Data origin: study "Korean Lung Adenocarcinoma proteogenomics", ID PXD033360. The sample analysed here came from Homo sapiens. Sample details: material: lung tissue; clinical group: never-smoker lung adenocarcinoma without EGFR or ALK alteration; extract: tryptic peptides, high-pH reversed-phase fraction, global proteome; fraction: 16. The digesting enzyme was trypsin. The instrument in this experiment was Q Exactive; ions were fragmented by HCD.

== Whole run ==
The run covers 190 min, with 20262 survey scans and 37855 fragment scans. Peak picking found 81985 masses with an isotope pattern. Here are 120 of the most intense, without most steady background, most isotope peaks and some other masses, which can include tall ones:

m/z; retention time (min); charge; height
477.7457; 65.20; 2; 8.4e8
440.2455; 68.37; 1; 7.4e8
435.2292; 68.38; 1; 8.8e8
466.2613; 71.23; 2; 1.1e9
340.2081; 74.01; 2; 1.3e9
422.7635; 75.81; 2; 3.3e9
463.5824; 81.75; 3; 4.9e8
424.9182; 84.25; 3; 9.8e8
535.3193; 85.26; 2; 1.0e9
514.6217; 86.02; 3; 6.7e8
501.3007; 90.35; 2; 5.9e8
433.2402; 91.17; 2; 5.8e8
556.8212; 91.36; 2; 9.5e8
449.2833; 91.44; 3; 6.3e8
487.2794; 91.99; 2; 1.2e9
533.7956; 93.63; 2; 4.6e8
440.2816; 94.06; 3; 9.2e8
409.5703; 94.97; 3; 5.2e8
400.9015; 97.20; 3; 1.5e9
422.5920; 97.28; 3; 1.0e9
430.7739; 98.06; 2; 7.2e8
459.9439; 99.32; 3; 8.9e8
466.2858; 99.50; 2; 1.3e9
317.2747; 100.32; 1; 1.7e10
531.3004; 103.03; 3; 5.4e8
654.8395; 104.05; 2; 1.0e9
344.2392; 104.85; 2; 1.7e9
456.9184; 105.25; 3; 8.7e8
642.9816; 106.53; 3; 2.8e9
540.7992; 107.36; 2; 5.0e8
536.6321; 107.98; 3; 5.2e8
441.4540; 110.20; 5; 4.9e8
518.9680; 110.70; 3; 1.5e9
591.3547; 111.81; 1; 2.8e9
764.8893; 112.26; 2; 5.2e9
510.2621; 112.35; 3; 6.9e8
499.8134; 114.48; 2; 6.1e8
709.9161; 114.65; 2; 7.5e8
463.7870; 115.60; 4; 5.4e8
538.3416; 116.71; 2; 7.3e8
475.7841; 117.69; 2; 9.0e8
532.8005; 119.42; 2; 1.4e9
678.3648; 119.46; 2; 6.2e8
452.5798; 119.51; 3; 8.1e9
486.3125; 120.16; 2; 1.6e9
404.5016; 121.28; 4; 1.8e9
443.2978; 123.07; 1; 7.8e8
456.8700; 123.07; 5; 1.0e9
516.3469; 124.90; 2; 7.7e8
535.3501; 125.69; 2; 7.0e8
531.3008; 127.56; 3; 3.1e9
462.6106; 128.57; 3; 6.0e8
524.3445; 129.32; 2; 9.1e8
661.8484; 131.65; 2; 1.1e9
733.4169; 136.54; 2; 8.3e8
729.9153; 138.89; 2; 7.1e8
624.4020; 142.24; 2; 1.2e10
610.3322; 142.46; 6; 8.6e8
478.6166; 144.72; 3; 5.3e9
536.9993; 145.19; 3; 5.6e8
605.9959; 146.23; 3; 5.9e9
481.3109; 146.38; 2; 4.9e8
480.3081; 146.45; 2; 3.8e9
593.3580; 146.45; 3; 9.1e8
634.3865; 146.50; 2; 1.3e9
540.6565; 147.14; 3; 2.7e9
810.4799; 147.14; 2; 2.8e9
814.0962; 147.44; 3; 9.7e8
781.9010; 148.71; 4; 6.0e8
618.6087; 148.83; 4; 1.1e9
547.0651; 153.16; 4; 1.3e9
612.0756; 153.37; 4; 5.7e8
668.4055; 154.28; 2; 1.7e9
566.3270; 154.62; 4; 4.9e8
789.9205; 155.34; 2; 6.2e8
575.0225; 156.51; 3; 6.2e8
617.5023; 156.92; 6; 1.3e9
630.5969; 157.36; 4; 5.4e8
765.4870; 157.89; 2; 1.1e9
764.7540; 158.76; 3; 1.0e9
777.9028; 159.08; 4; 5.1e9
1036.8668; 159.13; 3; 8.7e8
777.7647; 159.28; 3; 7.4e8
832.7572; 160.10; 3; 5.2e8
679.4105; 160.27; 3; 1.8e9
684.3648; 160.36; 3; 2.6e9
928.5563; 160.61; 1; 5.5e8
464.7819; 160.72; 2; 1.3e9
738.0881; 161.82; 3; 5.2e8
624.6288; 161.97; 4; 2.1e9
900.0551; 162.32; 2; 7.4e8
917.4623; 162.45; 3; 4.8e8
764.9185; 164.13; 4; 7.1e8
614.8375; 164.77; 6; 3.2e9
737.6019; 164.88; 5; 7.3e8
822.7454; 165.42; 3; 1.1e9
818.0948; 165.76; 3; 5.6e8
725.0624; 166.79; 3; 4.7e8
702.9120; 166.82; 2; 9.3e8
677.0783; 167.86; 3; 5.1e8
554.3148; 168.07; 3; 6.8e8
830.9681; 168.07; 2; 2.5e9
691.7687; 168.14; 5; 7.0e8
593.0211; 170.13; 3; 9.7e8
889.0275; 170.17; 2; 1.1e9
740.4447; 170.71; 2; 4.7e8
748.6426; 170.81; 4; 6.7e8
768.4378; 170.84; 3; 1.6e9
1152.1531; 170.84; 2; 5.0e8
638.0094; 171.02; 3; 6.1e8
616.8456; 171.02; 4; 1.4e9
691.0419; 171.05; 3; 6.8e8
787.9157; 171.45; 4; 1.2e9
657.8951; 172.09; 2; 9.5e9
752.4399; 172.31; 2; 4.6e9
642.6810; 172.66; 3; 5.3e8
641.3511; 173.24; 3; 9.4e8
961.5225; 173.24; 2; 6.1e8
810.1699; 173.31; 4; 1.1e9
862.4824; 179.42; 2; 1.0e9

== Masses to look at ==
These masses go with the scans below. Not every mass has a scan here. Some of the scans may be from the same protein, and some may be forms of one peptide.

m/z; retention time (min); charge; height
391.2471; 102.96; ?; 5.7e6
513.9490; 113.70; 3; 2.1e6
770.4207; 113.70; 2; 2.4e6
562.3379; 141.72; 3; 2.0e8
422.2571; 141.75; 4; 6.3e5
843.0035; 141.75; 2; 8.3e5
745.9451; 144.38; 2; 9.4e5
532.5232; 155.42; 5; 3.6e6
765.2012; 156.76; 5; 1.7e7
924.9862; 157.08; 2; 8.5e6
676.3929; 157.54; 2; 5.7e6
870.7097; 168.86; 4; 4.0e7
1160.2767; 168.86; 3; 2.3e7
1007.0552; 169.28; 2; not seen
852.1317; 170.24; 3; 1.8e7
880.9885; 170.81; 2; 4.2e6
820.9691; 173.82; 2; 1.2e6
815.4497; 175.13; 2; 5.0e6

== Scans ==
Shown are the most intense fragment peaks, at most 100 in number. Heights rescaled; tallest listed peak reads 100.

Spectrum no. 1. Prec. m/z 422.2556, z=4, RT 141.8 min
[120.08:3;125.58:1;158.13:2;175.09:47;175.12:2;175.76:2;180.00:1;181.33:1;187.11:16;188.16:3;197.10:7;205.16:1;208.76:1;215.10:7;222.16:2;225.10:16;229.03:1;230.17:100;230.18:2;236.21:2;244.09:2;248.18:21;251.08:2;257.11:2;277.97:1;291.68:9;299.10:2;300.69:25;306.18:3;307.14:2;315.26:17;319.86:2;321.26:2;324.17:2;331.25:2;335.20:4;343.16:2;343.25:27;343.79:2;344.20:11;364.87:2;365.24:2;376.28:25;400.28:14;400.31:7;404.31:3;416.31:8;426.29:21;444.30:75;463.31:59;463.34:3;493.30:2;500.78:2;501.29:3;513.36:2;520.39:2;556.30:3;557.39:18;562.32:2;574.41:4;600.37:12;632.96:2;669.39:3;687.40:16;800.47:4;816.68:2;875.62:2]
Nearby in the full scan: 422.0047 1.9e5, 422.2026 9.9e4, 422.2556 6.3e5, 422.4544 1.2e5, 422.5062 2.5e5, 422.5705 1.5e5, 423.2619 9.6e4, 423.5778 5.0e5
Marked peaks: 187.11 [int VS] | 197.10 [int SH-CO] | 215.10 [int DV] | 225.10 [int SH] | 230.17 [whole tag] | 244.09 [int QD] | 291.68 [y3-H2O^2+] | 300.69 [y3^2+] | 315.26 [a1] | 324.17 [int VSH] | 335.20 [y4-H2O^2+] | 343.16 [int QDV] | 343.25 [b1] | 344.20 [y4^2+] | 376.28 [y1] | 416.31 [a2] | 426.29 [b2-H2O] | 444.30 [b2] | 463.31 [y2] | 500.78 [y7^2+] | 501.29 [y7^2+ M+1] | 556.30 [y8-NH3^2+] | 557.39 [b3] | 600.37 [y3] | 669.39 [y4-H2O] | 687.40 [y4] | 800.47 [b5]
Proposed peptides:
1) (tmt)-ITLQDVVSHSK(tmt) selected as M+1 0.99

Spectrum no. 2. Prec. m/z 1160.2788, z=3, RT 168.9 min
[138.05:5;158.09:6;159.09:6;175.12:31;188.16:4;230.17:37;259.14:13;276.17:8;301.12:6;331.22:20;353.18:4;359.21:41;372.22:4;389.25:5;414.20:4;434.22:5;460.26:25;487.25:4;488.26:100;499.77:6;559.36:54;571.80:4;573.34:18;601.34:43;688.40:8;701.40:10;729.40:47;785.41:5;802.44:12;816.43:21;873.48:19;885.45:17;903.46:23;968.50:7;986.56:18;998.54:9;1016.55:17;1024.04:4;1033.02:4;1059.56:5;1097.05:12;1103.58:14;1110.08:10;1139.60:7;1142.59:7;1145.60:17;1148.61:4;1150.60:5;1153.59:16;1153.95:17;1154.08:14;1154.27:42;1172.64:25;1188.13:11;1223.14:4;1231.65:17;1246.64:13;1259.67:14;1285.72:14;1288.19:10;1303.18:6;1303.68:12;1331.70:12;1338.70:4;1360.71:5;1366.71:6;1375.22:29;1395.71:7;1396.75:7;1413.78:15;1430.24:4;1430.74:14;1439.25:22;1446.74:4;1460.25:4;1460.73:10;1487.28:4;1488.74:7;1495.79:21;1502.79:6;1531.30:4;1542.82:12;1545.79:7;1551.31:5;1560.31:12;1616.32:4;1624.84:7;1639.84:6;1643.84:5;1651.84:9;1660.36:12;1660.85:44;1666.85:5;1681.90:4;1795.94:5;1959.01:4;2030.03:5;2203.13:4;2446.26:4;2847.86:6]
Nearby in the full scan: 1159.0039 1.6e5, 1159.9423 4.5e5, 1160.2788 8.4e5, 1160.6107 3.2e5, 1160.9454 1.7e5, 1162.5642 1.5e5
Marked peaks: 158.09 [y1-NH3] | 159.09 [imm. W] | 175.12 [y1] | 230.17 [whole tag] | 259.14 [y2-NH3] | 276.17 [y2] | 301.12 [int NEG] | 331.22 [a1] | 359.21 [b1] | 372.22 [y3-NH3] | 389.25 [y3] | 414.20 [int NEGL] | 460.26 [a2] | 488.26 [b2] | 559.36 [y5] | 573.34 [a3] | 601.34 [b3] | 688.40 [y6] | 701.40 [a4] | 729.40 [b4] | 785.41 [y7-NH3] | 802.44 [y7] | 816.43 [b5] | 873.48 [y8] | 885.45 [b6-H2O] | 903.46 [b6] | 968.50 [b16^2+] | 986.56 [y9] | 998.54 [b7-H2O] | 1016.55 [b7] | 1024.04 [y17^2+] | 1033.02 [b17^2+] | 1059.56 [y18^2+] | 1097.05 [b18^2+] | 1103.58 [b8] | 1110.08 [y19^2+] | 1142.59 [b9-H2O] | 1150.60 [y20-H2O^2+] | 1153.59 [b19^2+] | 1153.95 [precursor-H2O^3+] | 1154.27 [precursor-NH3^3+] | 1172.64 [y10] | 1188.13 [y21^2+] | 1223.14 [y22-NH3^2+] | 1231.65 [y22^2+] | 1246.64 [b20^2+] | 1259.67 [b10] | 1285.72 [y11] | 1288.19 [y23^2+] | 1303.18 [b21^2+] | 1303.68 [b21^2+ M+1] | 1331.70 [y24^2+] | 1338.70 [b22^2+] | 1360.71 [b11] | 1366.71 [y25-NH3^2+] | 1375.22 [y25^2+] | 1395.71 [b23^2+] | 1396.75 [y12-NH3] | 1413.78 [y12] | 1430.24 [y26-H2O^2+] | 1430.74 [y26-NH3^2+] | 1439.25 [y26^2+] | 1460.25 [b24^2+] | 1487.28 [y27-NH3^2+] | 1488.74 [b25^2+] | 1495.79 [y27^2+] | 1502.79 [b13] | 1542.82 [y13] | 1551.31 [y28-H2O^2+] | 1560.31 [y28^2+] | 1643.84 [b28-NH3^2+] | 1681.90 [y14-NH3] | 1795.94 [y15-NH3] | 1959.01 [y16-NH3] | 2030.03 [y17-NH3]
Proposed peptides:
1) (tmt)-EEIQSSISGVTAAYNREQLWLANEGLITR selected as M+1 0.99

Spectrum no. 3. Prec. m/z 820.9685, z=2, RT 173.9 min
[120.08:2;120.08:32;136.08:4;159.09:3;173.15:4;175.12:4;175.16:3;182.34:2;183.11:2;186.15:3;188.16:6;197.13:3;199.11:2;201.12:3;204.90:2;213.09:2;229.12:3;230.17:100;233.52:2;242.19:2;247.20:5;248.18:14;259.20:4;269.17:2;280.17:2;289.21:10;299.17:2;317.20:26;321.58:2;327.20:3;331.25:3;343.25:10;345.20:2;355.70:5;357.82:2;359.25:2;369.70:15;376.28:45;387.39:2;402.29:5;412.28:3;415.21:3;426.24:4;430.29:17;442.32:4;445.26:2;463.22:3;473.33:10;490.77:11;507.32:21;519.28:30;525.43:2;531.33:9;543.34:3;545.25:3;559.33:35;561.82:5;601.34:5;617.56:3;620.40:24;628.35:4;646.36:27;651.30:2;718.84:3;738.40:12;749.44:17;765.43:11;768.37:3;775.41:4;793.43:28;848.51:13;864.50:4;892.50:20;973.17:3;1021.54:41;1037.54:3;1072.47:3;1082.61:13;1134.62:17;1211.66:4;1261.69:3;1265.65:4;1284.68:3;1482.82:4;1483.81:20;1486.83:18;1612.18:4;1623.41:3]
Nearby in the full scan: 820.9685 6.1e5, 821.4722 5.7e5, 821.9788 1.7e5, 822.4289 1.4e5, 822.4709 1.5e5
Marked peaks: 120.08 [imm. F] | 201.12 [int VE-CO] | 229.12 [int VE] | 230.17 [whole tag] | 289.21 [a1] | 317.20 [b1] | 359.25 [y1-NH3] | 376.28 [y1] | 402.29 [a2] | 412.28 [b2-H2O] | 430.29 [b2] | 463.22 [int ESFV] | 507.32 [y2] | 531.33 [a3] | 559.33 [b3] | 620.40 [y3] | 628.35 [b4-H2O] | 646.36 [b4] | 749.44 [y4] | 765.43 [a5] | 775.41 [b5-H2O] | 793.43 [b5] | 848.51 [y5] | 864.50 [a6] | 892.50 [b6] | 1021.54 [b7] | 1082.61 [y7] | 1134.62 [b8] | 1211.66 [y8] | 1265.65 [b9]
Proposed peptides:
1) (tmt)-SLESFVELMK(tmt) 0.99

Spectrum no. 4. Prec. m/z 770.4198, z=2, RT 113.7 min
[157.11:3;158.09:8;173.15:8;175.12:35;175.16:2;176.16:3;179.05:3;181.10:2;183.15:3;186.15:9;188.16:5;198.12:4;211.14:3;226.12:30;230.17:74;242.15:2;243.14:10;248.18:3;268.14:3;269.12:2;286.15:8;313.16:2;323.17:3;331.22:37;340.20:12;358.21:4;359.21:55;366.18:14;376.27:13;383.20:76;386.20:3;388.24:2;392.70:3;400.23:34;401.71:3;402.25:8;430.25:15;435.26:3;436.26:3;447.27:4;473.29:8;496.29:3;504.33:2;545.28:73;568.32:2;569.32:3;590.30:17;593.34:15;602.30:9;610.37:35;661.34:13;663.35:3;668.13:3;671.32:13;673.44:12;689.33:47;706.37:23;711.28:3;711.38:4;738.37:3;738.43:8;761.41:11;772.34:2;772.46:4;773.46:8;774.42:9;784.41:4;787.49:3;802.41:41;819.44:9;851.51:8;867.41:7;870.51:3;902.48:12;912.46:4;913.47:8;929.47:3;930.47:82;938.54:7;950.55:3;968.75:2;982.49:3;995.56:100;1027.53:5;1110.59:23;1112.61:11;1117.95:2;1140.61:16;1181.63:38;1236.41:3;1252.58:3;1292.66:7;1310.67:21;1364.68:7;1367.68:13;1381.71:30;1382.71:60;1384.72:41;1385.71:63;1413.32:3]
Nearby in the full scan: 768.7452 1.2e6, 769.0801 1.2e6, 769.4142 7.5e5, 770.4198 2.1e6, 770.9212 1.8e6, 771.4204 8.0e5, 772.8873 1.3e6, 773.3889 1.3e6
Marked peaks: 157.11 [y1-H2O] | 158.09 [y1-NH3] | 175.12 [y1] | 183.15 [int PL-CO] | 198.12 [int QP-CO] | 211.14 [int PL] | 226.12 [int QP] | 230.17 [whole tag] | 242.15 [int LQ] | 286.15 [y2-NH3] | 331.22 [a1] | 359.21 [b1] | 383.20 [y3-NH3] | 386.20 [int GSLQ] | 400.23 [y3] | 402.25 [a2] | 430.25 [b2] | 436.26 [int QPLP] | 496.29 [y4-NH3] | 545.28 [b3] | 593.34 [y5-NH3] | 602.30 [b4] | 610.37 [y5] | 661.34 [a5] | 671.32 [b5-H2O] | 689.33 [b5] | 738.43 [y6] | 761.41 [precursor-H2O^2+] | 774.42 [a6] | 784.41 [b6-H2O] | 802.41 [b6] | 851.51 [y7] | 902.48 [a7] | 912.46 [b7-H2O] | 930.47 [b7] | 938.54 [y8] | 995.56 [y9] | 1027.53 [b8] | 1110.59 [y10] | 1112.61 [a9] | 1140.61 [b9] | 1181.63 [y11]
Proposed peptides:
1) (tmt)-EADGSLQPLPQR 0.99

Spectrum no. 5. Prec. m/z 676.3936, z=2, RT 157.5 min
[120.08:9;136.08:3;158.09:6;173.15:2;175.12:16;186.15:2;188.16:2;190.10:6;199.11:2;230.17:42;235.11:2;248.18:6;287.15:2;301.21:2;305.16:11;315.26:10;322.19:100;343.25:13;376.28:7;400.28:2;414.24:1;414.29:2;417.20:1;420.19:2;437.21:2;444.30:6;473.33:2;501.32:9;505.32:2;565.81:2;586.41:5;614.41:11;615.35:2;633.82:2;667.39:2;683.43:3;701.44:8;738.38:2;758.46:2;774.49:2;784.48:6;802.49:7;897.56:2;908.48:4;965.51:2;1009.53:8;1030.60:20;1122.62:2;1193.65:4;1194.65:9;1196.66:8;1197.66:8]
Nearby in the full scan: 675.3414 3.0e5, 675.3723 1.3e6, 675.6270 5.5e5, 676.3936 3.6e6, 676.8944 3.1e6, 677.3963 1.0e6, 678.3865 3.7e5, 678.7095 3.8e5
Marked peaks: 120.08 [imm. F] | 158.09 [y1-NH3] | 175.12 [y1] | 230.17 [whole tag] | 305.16 [y2-NH3] | 315.26 [a1] | 322.19 [y2] | 343.25 [b1] | 417.20 [int STID] | 420.19 [y3-NH3] | 437.21 [y3] | 444.30 [b2] | 473.33 [a3] | 501.32 [b3] | 586.41 [a4] | 614.41 [b4] | 667.39 [precursor-H2O^2+] | 683.43 [b5-H2O] | 701.44 [b5] | 738.38 [y6] | 774.49 [a6] | 784.48 [b6-H2O] | 802.49 [b6] | 897.56 [b7-H2O] | 908.48 [y8] | 1009.53 [y9] | 1030.60 [b8]
Proposed peptides:
1) (tmt)-ITGLSTIDFR 0.99

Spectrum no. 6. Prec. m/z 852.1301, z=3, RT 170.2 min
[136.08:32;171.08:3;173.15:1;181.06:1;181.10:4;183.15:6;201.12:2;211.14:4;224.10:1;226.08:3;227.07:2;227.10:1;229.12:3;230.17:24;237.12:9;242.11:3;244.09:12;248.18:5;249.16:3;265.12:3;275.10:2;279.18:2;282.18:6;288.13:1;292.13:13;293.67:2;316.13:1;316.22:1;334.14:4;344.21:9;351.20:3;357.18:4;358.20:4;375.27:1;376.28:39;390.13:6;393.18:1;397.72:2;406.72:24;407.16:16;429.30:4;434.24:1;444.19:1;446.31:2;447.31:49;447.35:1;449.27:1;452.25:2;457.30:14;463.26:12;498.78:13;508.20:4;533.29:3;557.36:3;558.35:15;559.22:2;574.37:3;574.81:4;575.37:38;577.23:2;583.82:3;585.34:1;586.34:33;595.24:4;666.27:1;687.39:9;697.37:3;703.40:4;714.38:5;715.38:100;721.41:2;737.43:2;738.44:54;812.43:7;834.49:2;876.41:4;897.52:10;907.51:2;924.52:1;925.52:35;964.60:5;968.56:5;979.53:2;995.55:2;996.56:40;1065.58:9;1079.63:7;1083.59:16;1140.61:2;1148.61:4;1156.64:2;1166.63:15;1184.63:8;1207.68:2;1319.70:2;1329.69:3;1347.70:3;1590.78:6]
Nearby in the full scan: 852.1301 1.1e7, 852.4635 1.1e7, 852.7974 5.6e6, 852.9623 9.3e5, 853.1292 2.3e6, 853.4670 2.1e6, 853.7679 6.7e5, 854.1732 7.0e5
Marked peaks: 136.08 [imm. Y] | 183.15 [int PL-CO] | 201.12 [int DI-CO] | 211.14 [int PL] | 227.10 [int EP] | 229.12 [int DI] | 230.17 [whole tag] | 237.12 [int TY-CO] | 244.09 [int QD] | 265.12 [int TY] | 282.18 [int PLA] | 292.13 [int YQ] | 316.22 [a1] | 344.21 [b1] | 357.18 [int QDI] | 376.28 [y1] | 393.18 [int TYQ] | 407.16 [int YQD] | 429.30 [a2] | 447.31 [y2] | 457.30 [b2] | 508.20 [int TYQD] | 557.36 [y3-H2O] | 558.35 [a3] | 575.37 [y3] | 586.34 [b3] | 687.39 [a4] | 697.37 [b4-H2O] | 715.38 [b4] | 721.41 [y4-NH3] | 738.44 [y4] | 812.43 [b5] | 834.49 [y5-NH3] | 897.52 [a6] | 907.51 [b6-H2O] | 925.52 [b6] | 964.60 [y6] | 968.56 [a7] | 979.53 [b7-NH3] | 996.56 [b7] | 1065.58 [b8-H2O] | 1079.63 [y7] | 1083.59 [b8] | 1156.64 [a9] | 1166.63 [b9-H2O] | 1184.63 [b9] | 1207.68 [y8] | 1319.70 [a10] | 1329.69 [b10-H2O] | 1347.70 [b10] | 1590.78 [b12]
Proposed peptides:
1) (tmt)-NLEEPLASTYQDILYQAK(tmt) 0.99

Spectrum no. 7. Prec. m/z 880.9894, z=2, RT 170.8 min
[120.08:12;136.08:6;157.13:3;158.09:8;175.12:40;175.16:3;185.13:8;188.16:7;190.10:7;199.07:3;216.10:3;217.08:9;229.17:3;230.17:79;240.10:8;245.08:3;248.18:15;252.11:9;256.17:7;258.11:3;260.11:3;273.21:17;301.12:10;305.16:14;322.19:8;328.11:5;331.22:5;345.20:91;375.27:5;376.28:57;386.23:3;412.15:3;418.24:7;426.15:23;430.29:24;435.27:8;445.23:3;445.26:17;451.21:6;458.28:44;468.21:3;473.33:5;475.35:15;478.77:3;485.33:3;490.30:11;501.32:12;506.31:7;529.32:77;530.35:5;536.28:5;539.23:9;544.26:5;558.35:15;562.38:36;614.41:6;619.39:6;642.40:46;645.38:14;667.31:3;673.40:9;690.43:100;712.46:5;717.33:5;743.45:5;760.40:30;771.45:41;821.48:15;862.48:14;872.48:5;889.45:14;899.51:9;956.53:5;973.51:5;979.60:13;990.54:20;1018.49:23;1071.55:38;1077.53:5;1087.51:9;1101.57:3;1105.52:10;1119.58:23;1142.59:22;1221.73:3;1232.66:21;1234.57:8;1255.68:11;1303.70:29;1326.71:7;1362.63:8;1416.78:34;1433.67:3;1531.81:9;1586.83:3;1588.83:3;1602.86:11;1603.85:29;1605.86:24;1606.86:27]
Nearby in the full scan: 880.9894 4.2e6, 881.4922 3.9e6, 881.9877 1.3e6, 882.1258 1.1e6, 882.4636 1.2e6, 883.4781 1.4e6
Marked peaks: 120.08 [imm. F] | 157.13 [int LA-CO] | 158.09 [y1-NH3] | 175.12 [y1] | 185.13 [int LA] | 230.17 [whole tag] | 240.10 [int EQ-H2O] | 256.17 [int ALA] | 258.11 [int EQ] | 301.12 [int QGD] | 305.16 [y2-NH3] | 322.19 [y2] | 345.20 [b1] | 418.24 [y3-NH3] | 430.29 [a2] | 435.27 [y3] | 458.28 [b2] | 501.32 [a3] | 506.31 [y4] | 529.32 [b3] | 614.41 [a4] | 619.39 [y5] | 642.40 [b4] | 673.40 [y6-NH3] | 690.43 [y6] | 743.45 [a5] | 771.45 [b5] | 862.48 [y8] | 872.48 [precursor-NH3^2+] | 899.51 [b6] | 956.53 [b7] | 973.51 [y9-NH3] | 990.54 [y9] | 1071.55 [b8] | 1101.57 [y10-H2O] | 1119.58 [y10] | 1142.59 [b9] | 1232.66 [y11] | 1255.68 [b10] | 1303.70 [y12] | 1326.71 [b11] | 1416.78 [y13]
Proposed peptides:
1) (tmt)-DLALEQGDALALFR 0.99

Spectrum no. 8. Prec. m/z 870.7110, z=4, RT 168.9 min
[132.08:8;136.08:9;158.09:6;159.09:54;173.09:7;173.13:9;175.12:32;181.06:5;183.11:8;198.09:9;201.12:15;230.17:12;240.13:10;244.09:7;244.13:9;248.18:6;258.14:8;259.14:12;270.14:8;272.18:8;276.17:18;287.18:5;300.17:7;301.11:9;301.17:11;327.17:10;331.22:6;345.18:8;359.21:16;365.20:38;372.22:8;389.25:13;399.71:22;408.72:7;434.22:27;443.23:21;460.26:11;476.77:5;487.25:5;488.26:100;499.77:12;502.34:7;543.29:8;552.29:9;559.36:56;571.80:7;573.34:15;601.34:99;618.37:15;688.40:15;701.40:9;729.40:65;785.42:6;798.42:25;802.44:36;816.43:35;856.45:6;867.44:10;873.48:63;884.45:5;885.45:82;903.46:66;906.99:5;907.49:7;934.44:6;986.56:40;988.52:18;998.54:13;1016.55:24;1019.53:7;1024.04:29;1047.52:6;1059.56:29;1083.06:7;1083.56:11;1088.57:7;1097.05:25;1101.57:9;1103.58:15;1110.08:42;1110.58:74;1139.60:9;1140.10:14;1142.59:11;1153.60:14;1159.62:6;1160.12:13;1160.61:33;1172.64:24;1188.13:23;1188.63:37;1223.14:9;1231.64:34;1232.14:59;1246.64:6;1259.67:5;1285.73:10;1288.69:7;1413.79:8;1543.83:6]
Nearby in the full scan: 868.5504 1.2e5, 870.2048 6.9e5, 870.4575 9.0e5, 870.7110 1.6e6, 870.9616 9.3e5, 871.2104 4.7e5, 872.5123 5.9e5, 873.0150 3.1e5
Marked peaks: 136.08 [imm. Y] | 158.09 [y1-NH3] | 159.09 [imm. W] | 173.09 [int TA] | 173.13 [int SI-CO] | 175.12 [y1] | 183.11 [int SI-H2O] | 201.12 [int SI] | 230.17 [whole tag] | 240.13 [int ISG-H2O] | 244.09 [int NE] | 244.13 [int SGV] | 258.14 [int ISG] | 259.14 [y2-NH3] | 272.18 [int LW-CO] | 276.17 [y2] | 300.17 [int LW] | 301.11 [int NEG] | 331.22 [a1] | 345.18 [int SISG] | 359.21 [b1] | 372.22 [y3-NH3] | 389.25 [y3] | 460.26 [a2] | 488.26 [b2] | 502.34 [y4] | 559.36 [y5] | 573.34 [a3] | 601.34 [b3] | 688.40 [y6] | 701.40 [a4] | 729.40 [b4] | 785.42 [y7-NH3] | 798.42 [b5-H2O] | 802.44 [y7] | 816.43 [b5] | 856.45 [y8-NH3] | 873.48 [y8] | 885.45 [b6-H2O] | 903.46 [b6] | 906.99 [y15^2+] | 907.49 [y15^2+ M+1] | 986.56 [y9] | 988.52 [y16^2+] | 998.54 [b7-H2O] | 1016.55 [b7] | 1024.04 [y17^2+] | 1059.56 [y18^2+] | 1097.05 [b18^2+] | 1101.57 [y19-NH3^2+] | 1103.58 [b8] | 1110.08 [y19^2+] | 1110.58 [y19^2+ M+1] | 1142.59 [b9-H2O] | 1153.60 [b19^2+] | 1159.62 [y20^2+] | 1160.12 [y20^2+ M+1] | 1160.61 [b9] | 1172.64 [y10] | 1188.13 [y21^2+] | 1188.63 [y21^2+ M+1] | 1223.14 [y22-NH3^2+] | 1231.64 [y22^2+] | 1232.14 [y22^2+ M+1] | 1246.64 [b20^2+] | 1259.67 [b10] | 1285.73 [y11] | 1413.79 [y12]
Proposed peptides:
1) (tmt)-EEIQSSISGVTAAYNREQLWLANEGLITR selected as M+2 0.99

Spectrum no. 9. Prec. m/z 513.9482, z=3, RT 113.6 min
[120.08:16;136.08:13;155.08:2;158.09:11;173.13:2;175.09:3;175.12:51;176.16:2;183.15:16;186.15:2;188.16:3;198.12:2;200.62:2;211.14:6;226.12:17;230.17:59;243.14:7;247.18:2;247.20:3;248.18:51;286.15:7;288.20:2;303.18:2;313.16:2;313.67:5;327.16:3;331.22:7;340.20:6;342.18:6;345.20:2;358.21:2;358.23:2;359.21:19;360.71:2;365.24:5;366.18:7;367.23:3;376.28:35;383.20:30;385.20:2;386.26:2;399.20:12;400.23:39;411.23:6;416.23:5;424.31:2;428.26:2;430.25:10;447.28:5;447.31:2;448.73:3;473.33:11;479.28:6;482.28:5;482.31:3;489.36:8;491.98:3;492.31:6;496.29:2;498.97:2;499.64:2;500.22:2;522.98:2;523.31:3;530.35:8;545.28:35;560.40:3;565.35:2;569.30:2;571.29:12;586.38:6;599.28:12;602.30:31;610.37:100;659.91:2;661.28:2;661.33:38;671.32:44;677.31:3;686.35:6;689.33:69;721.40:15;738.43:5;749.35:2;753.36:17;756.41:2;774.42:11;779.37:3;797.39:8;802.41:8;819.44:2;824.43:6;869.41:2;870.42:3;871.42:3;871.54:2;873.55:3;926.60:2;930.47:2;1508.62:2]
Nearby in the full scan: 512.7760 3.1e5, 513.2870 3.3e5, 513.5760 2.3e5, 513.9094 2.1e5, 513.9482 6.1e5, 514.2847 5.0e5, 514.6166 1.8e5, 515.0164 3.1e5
Same neutral mass as scan 4, at another charge and at about the same time. Recurring here: that scan's b4, b5, b6, b7, y1, y3, y5 and y6.
Marked peaks: 158.09 [y1-NH3] | 175.12 [y1] | 183.15 [int PL-CO] | 198.12 [int QP-CO] | 200.62 [y3^2+] | 211.14 [int PL] | 226.12 [int QP] | 230.17 [whole tag] | 286.15 [y2-NH3] | 303.18 [y2] | 331.22 [a1] | 359.21 [b1] | 383.20 [y3-NH3] | 400.23 [y3] | 430.25 [b2] | 496.29 [y4-NH3] | 545.28 [b3] | 602.30 [b4] | 610.37 [y5] | 661.33 [a5] | 671.32 [b5-H2O] | 689.33 [b5] | 721.40 [y6-NH3] | 738.43 [y6] | 774.42 [a6] | 802.41 [b6] | 930.47 [b7]
Proposed peptides:
1) (tmt)-EADGSLQPLPQR 0.99

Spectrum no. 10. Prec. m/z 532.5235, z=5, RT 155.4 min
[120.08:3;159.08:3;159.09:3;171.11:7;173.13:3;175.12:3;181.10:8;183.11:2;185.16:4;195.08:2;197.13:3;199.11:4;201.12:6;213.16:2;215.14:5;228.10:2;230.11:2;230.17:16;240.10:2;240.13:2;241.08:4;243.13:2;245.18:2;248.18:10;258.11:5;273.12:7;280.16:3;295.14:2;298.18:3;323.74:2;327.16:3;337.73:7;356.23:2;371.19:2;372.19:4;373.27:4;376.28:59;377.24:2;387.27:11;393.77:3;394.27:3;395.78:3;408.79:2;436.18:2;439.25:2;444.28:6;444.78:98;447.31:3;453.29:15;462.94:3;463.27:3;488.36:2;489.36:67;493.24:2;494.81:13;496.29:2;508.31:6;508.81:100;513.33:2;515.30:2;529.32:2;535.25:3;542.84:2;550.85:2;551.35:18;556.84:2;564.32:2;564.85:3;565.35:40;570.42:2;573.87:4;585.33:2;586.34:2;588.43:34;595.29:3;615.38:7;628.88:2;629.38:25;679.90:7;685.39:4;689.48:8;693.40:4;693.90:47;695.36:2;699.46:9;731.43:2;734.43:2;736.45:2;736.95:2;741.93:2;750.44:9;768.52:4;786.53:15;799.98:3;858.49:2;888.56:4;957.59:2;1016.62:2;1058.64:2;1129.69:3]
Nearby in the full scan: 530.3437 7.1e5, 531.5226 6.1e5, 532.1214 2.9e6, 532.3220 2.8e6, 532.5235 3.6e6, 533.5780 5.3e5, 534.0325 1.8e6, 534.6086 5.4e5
Marked peaks: 159.08 [int TG] | 171.11 [int PT-CO] | 173.13 [int VT-CO] | 181.10 [int PT-H2O] | 183.11 [int VT-H2O] | 185.16 [int IV-CO] | 199.11 [int PT] | 201.12 [int VT] | 213.16 [int IV] | 215.14 [int EI-CO] | 230.11 [int QE-CO] | 230.17 [whole tag] | 240.10 [int QE-H2O] | 243.13 [int EI] | 245.18 [y2^2+] | 258.11 [int QE] | 273.12 [int TGN] | 280.16 [int PTV-H2O] | 298.18 [int PTV] | 337.73 [b2^2+] | 371.19 [int IQE] | 372.19 [int VTGN] | 376.28 [y1] | 387.27 [b3^2+] | 393.77 [y5^2+] | 394.27 [y5^2+ M+1] | 444.78 [b4^2+] | 489.36 [y2] | 508.81 [b5^2+] | 556.84 [b6-NH3^2+] | 565.35 [b6^2+] | 570.42 [y3-H2O] | 588.43 [y3] | 629.38 [b7^2+] | 685.39 [b8-NH3^2+] | 689.48 [y4] | 693.90 [b8^2+] | 741.93 [b9-NH3^2+] | 750.44 [b9^2+] | 768.52 [y5-H2O] | 786.53 [y5] | 799.98 [b10^2+] | 888.56 [b4] | 957.59 [y7] | 1016.62 [b5] | 1058.64 [y8] | 1129.69 [b6]
Proposed peptides:
1) (tmt)-SK(tmt)VDQIQEIVTGNPTVIK(tmt) selected as M+2 0.99

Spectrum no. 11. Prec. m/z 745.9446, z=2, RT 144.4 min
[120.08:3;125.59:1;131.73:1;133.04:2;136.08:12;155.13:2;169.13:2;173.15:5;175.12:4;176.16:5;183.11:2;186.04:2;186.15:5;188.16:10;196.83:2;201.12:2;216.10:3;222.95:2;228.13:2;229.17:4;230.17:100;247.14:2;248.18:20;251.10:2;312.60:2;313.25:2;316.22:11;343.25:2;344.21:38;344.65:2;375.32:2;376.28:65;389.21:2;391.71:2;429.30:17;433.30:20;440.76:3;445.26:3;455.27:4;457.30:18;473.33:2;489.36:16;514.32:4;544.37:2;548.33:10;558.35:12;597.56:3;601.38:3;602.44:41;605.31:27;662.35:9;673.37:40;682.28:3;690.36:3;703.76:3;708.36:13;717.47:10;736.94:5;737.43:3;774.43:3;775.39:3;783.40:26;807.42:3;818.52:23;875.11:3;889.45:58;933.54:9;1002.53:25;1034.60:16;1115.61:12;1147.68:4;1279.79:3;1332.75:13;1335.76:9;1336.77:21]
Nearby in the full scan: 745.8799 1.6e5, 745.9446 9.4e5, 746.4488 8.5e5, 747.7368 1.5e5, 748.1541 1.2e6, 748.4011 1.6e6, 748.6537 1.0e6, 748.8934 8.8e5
Marked peaks: 230.17 [whole tag] | 316.22 [a1] | 344.21 [b1] | 376.28 [y1] | 429.30 [a2] | 457.30 [b2] | 489.36 [y2] | 558.35 [b3] | 602.44 [y3] | 673.37 [b4] | 717.47 [y4] | 736.94 [precursor-H2O^2+] | 737.43 [precursor-NH3^2+] | 774.43 [b5] | 818.52 [y5] | 889.45 [b6] | 933.54 [y6] | 1002.53 [b7] | 1034.60 [y7] | 1115.61 [b8] | 1147.68 [y8]
Proposed peptides:
1) (tmt)-NLTDTDLIK(tmt) 0.99

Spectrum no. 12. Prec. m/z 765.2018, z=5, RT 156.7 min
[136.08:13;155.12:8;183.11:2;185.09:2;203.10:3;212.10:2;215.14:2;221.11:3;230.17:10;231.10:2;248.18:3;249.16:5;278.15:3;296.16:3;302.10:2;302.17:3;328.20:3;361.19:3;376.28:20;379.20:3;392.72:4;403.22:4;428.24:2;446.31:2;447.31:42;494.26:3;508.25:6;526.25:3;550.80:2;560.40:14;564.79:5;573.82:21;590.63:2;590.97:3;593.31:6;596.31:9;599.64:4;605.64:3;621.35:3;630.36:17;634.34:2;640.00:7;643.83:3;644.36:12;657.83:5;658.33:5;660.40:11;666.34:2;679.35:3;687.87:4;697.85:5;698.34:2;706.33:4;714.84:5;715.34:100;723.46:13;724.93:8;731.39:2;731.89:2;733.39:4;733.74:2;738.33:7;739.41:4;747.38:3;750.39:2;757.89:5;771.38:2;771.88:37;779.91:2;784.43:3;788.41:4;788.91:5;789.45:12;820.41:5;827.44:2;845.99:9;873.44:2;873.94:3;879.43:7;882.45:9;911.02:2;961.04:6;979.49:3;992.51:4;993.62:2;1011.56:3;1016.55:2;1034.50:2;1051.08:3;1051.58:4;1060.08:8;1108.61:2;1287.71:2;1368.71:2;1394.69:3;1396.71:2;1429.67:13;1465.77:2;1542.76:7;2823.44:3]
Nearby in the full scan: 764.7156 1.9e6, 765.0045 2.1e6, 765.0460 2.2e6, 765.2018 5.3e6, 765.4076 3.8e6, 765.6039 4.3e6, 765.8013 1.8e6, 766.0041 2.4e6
Marked peaks: 136.08 [imm. Y] | 230.17 [whole tag] | 278.15 [int PPT-H2O] | 296.16 [int PPT] | 302.10 [int GED] | 376.28 [y1] | 447.31 [y2] | 526.25 [int PPTTE] | 560.40 [y3] | 660.40 [y10^2+] | 723.46 [y4] | 724.93 [y11^2+] | 738.33 [b10-H2O^2+] | 739.41 [y18^3+] | 784.43 [b4-CH4SO] | 789.45 [y12^2+] | 845.99 [y13^2+] | 961.04 [y15^2+] | 1011.56 [y16^2+] | 1051.08 [y17-H2O^2+] | 1051.58 [y17-NH3^2+] | 1060.08 [y17^2+] | 1108.61 [y18^2+] | 1429.67 [b10-CH4SO] | 1542.76 [b11-CH4SO]
Proposed peptides:
1) (tmt)-RWM(ox)EAC(cam)LGEDLPPTTELEEGLRNGVYLAK(tmt) 0.90

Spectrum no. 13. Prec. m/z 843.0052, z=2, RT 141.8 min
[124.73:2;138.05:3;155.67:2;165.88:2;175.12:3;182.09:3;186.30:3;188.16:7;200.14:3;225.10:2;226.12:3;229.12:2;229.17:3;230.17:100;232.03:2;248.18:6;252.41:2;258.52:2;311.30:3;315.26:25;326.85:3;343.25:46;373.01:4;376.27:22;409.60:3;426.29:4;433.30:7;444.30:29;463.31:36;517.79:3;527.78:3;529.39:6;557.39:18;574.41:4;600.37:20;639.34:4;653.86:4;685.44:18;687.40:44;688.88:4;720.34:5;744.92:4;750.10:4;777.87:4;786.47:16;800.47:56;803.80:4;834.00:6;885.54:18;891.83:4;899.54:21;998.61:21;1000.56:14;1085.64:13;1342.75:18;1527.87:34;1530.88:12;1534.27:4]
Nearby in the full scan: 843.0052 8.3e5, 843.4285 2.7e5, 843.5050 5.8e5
Marked peaks: 225.10 [int SH] | 230.17 [whole tag] | 315.26 [a1] | 343.25 [b1] | 376.27 [y1] | 426.29 [b2-H2O] | 444.30 [b2] | 463.31 [y2] | 529.39 [a3] | 557.39 [b3] | 600.37 [y3] | 685.44 [b4] | 687.40 [y4] | 786.47 [y5] | 800.47 [b5] | 834.00 [precursor-H2O^2+] | 885.54 [y6] | 899.54 [b6] | 998.61 [b7] | 1000.56 [y7] | 1085.64 [b8] | 1342.75 [y10]
Proposed peptides:
1) (tmt)-ITLQDVVSHSK(tmt) 0.99

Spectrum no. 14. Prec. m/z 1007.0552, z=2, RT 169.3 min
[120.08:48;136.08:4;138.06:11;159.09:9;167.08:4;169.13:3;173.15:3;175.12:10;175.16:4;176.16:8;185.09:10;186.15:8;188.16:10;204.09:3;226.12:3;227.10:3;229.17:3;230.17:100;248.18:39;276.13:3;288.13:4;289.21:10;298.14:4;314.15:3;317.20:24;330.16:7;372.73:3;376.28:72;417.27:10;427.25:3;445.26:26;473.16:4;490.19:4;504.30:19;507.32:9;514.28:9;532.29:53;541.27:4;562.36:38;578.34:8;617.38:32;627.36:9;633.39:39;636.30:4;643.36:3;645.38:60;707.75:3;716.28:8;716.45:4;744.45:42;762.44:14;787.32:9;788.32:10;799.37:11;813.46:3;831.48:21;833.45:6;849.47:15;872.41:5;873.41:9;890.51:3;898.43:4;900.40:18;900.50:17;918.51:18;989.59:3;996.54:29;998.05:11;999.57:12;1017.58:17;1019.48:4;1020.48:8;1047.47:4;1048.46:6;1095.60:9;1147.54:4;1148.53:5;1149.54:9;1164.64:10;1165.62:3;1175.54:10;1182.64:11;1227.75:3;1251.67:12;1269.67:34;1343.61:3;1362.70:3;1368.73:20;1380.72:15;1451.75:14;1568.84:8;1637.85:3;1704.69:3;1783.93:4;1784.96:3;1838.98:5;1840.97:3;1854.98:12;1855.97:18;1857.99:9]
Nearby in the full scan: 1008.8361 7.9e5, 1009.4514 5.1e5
Marked peaks: 120.08 [imm. F] | 159.09 [imm. W] | 230.17 [whole tag] | 289.21 [a1] | 317.20 [b1] | 376.28 [y1] | 417.27 [a2] | 427.25 [b2-H2O] | 445.26 [b2] | 504.30 [a3] | 514.28 [b3-H2O] | 532.29 [b3] | 562.36 [y2] | 617.38 [a4] | 627.36 [b4-H2O] | 633.39 [y3] | 645.38 [b4] | 716.45 [a5] | 744.45 [b5] | 762.44 [y4] | 831.48 [b6] | 849.47 [y5] | 890.51 [a7] | 900.50 [b7-H2O] | 918.51 [b7] | 989.59 [a8] | 996.54 [y6] | 998.05 [precursor-H2O^2+] | 999.57 [b8-H2O] | 1017.58 [b8] | 1095.60 [y7] | 1164.64 [b9] | 1165.62 [y8-NH3] | 1182.64 [y8] | 1251.67 [b10] | 1269.67 [y9] | 1362.70 [b11-H2O] | 1368.73 [y10] | 1380.72 [b11] | 1451.75 [b12] | 1568.84 [y12] | 1637.85 [b13]
Proposed peptides:
1) (tmt)-SQSIVSSVFSEAWK(tmt) 0.99

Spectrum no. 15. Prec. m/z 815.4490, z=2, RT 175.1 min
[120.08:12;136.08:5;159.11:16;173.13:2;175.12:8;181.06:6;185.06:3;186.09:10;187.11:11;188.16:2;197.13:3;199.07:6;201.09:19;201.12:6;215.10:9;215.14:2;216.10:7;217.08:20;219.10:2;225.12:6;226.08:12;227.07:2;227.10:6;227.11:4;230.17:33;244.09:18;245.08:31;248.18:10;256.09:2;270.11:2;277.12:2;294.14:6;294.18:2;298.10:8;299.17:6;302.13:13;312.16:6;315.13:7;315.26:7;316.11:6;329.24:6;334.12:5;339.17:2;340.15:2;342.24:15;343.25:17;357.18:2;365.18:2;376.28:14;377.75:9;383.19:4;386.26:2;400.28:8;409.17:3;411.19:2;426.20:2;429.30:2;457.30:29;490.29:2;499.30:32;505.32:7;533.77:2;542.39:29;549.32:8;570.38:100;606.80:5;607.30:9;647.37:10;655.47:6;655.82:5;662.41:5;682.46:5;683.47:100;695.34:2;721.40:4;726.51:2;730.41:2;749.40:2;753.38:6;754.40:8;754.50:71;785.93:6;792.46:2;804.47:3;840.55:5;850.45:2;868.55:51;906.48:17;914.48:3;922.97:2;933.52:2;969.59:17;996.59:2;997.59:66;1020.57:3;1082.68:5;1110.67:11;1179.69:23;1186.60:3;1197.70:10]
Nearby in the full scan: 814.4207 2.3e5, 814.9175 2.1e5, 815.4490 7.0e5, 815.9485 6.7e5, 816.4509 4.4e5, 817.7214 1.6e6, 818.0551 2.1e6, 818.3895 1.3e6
Marked peaks: 159.11 [int SV-CO] | 173.13 [int LS-CO] | 186.09 [int AN] | 187.11 [int SV] | 201.09 [y2-H2O] | 201.12 [int LS] | 215.10 [int VD] | 216.10 [int NE-CO] | 217.08 [int DE-CO] | 219.10 [y2] | 226.08 [int NE-H2O] | 227.07 [int DE-H2O] | 230.17 [whole tag] | 244.09 [int NE] | 245.08 [int DE] | 299.17 [int LAN] | 302.13 [int SVD] | 315.13 [int ANE] | 315.26 [a1] | 316.11 [y3-H2O] | 334.12 [y3] | 339.17 [int NEL-H2O] | 343.25 [b1] | 357.18 [int NEL] | 400.28 [b2] | 429.30 [a3] | 457.30 [b3] | 542.39 [a4] | 570.38 [b4] | 655.47 [a5] | 683.47 [b5] | 726.51 [a6] | 754.50 [b6] | 840.55 [a7] | 868.55 [b7] | 969.59 [a8] | 997.59 [b8] | 1082.68 [a9] | 1110.67 [b9] | 1179.69 [b10-H2O] | 1197.70 [b10]
Proposed peptides:
1) (tmt)-IGGILANELSVDEA 0.99

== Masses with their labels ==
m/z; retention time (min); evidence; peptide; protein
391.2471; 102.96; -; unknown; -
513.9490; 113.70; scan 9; (tmt)-EADGSLQPLPQR; AARS2
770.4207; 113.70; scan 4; (tmt)-EADGSLQPLPQR; AARS2
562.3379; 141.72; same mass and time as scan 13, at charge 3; (tmt)-ITLQDVVSHSK(tmt); IQGAP1
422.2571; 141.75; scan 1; (tmt)-ITLQDVVSHSK(tmt) selected as M+1; IQGAP1
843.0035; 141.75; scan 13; (tmt)-ITLQDVVSHSK(tmt); IQGAP1
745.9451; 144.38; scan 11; (tmt)-NLTDTDLIK(tmt); LYRM1
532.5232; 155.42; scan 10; (tmt)-SK(tmt)VDQIQEIVTGNPTVIK(tmt) selected as M+2; IQGAP1
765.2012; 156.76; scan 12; (tmt)-RWM(ox)EAC(cam)LGEDLPPTTELEEGLRNGVYLAK(tmt); IQGAP1
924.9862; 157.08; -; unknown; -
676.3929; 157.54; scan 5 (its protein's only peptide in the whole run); (tmt)-ITGLSTIDFR; HMCN1 (rests on one peptide)
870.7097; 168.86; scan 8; (tmt)-EEIQSSISGVTAAYNREQLWLANEGLITR selected as M+2; IQGAP1
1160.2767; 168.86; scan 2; (tmt)-EEIQSSISGVTAAYNREQLWLANEGLITR selected as M+1; IQGAP1
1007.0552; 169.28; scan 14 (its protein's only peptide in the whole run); (tmt)-SQSIVSSVFSEAWK(tmt); RAPH1 (rests on one peptide)
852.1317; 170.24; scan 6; (tmt)-NLEEPLASTYQDILYQAK(tmt); IQGAP1
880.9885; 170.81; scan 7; (tmt)-DLALEQGDALALFR; IQGAP1
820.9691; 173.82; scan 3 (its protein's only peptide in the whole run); (tmt)-SLESFVELMK(tmt); KRT80 (or a close relative), a contaminant (rests on one peptide)
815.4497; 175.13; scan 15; (tmt)-IGGILANELSVDEA; IQGAP1 (or a close relative)

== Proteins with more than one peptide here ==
- Scans 1, 2, 6, 7, 8, 10, 12, 13 and 15: 7 peptides of Ras GTPase-activating-like protein IQGAP1 (IQGAP1, P46940). These scans cover residues 52-80, 202-215, 249-266, 313-326, 723-751, 925-935 and 1036-1053 of its 1657 residues. 1 of the peptides could also come from a close relative.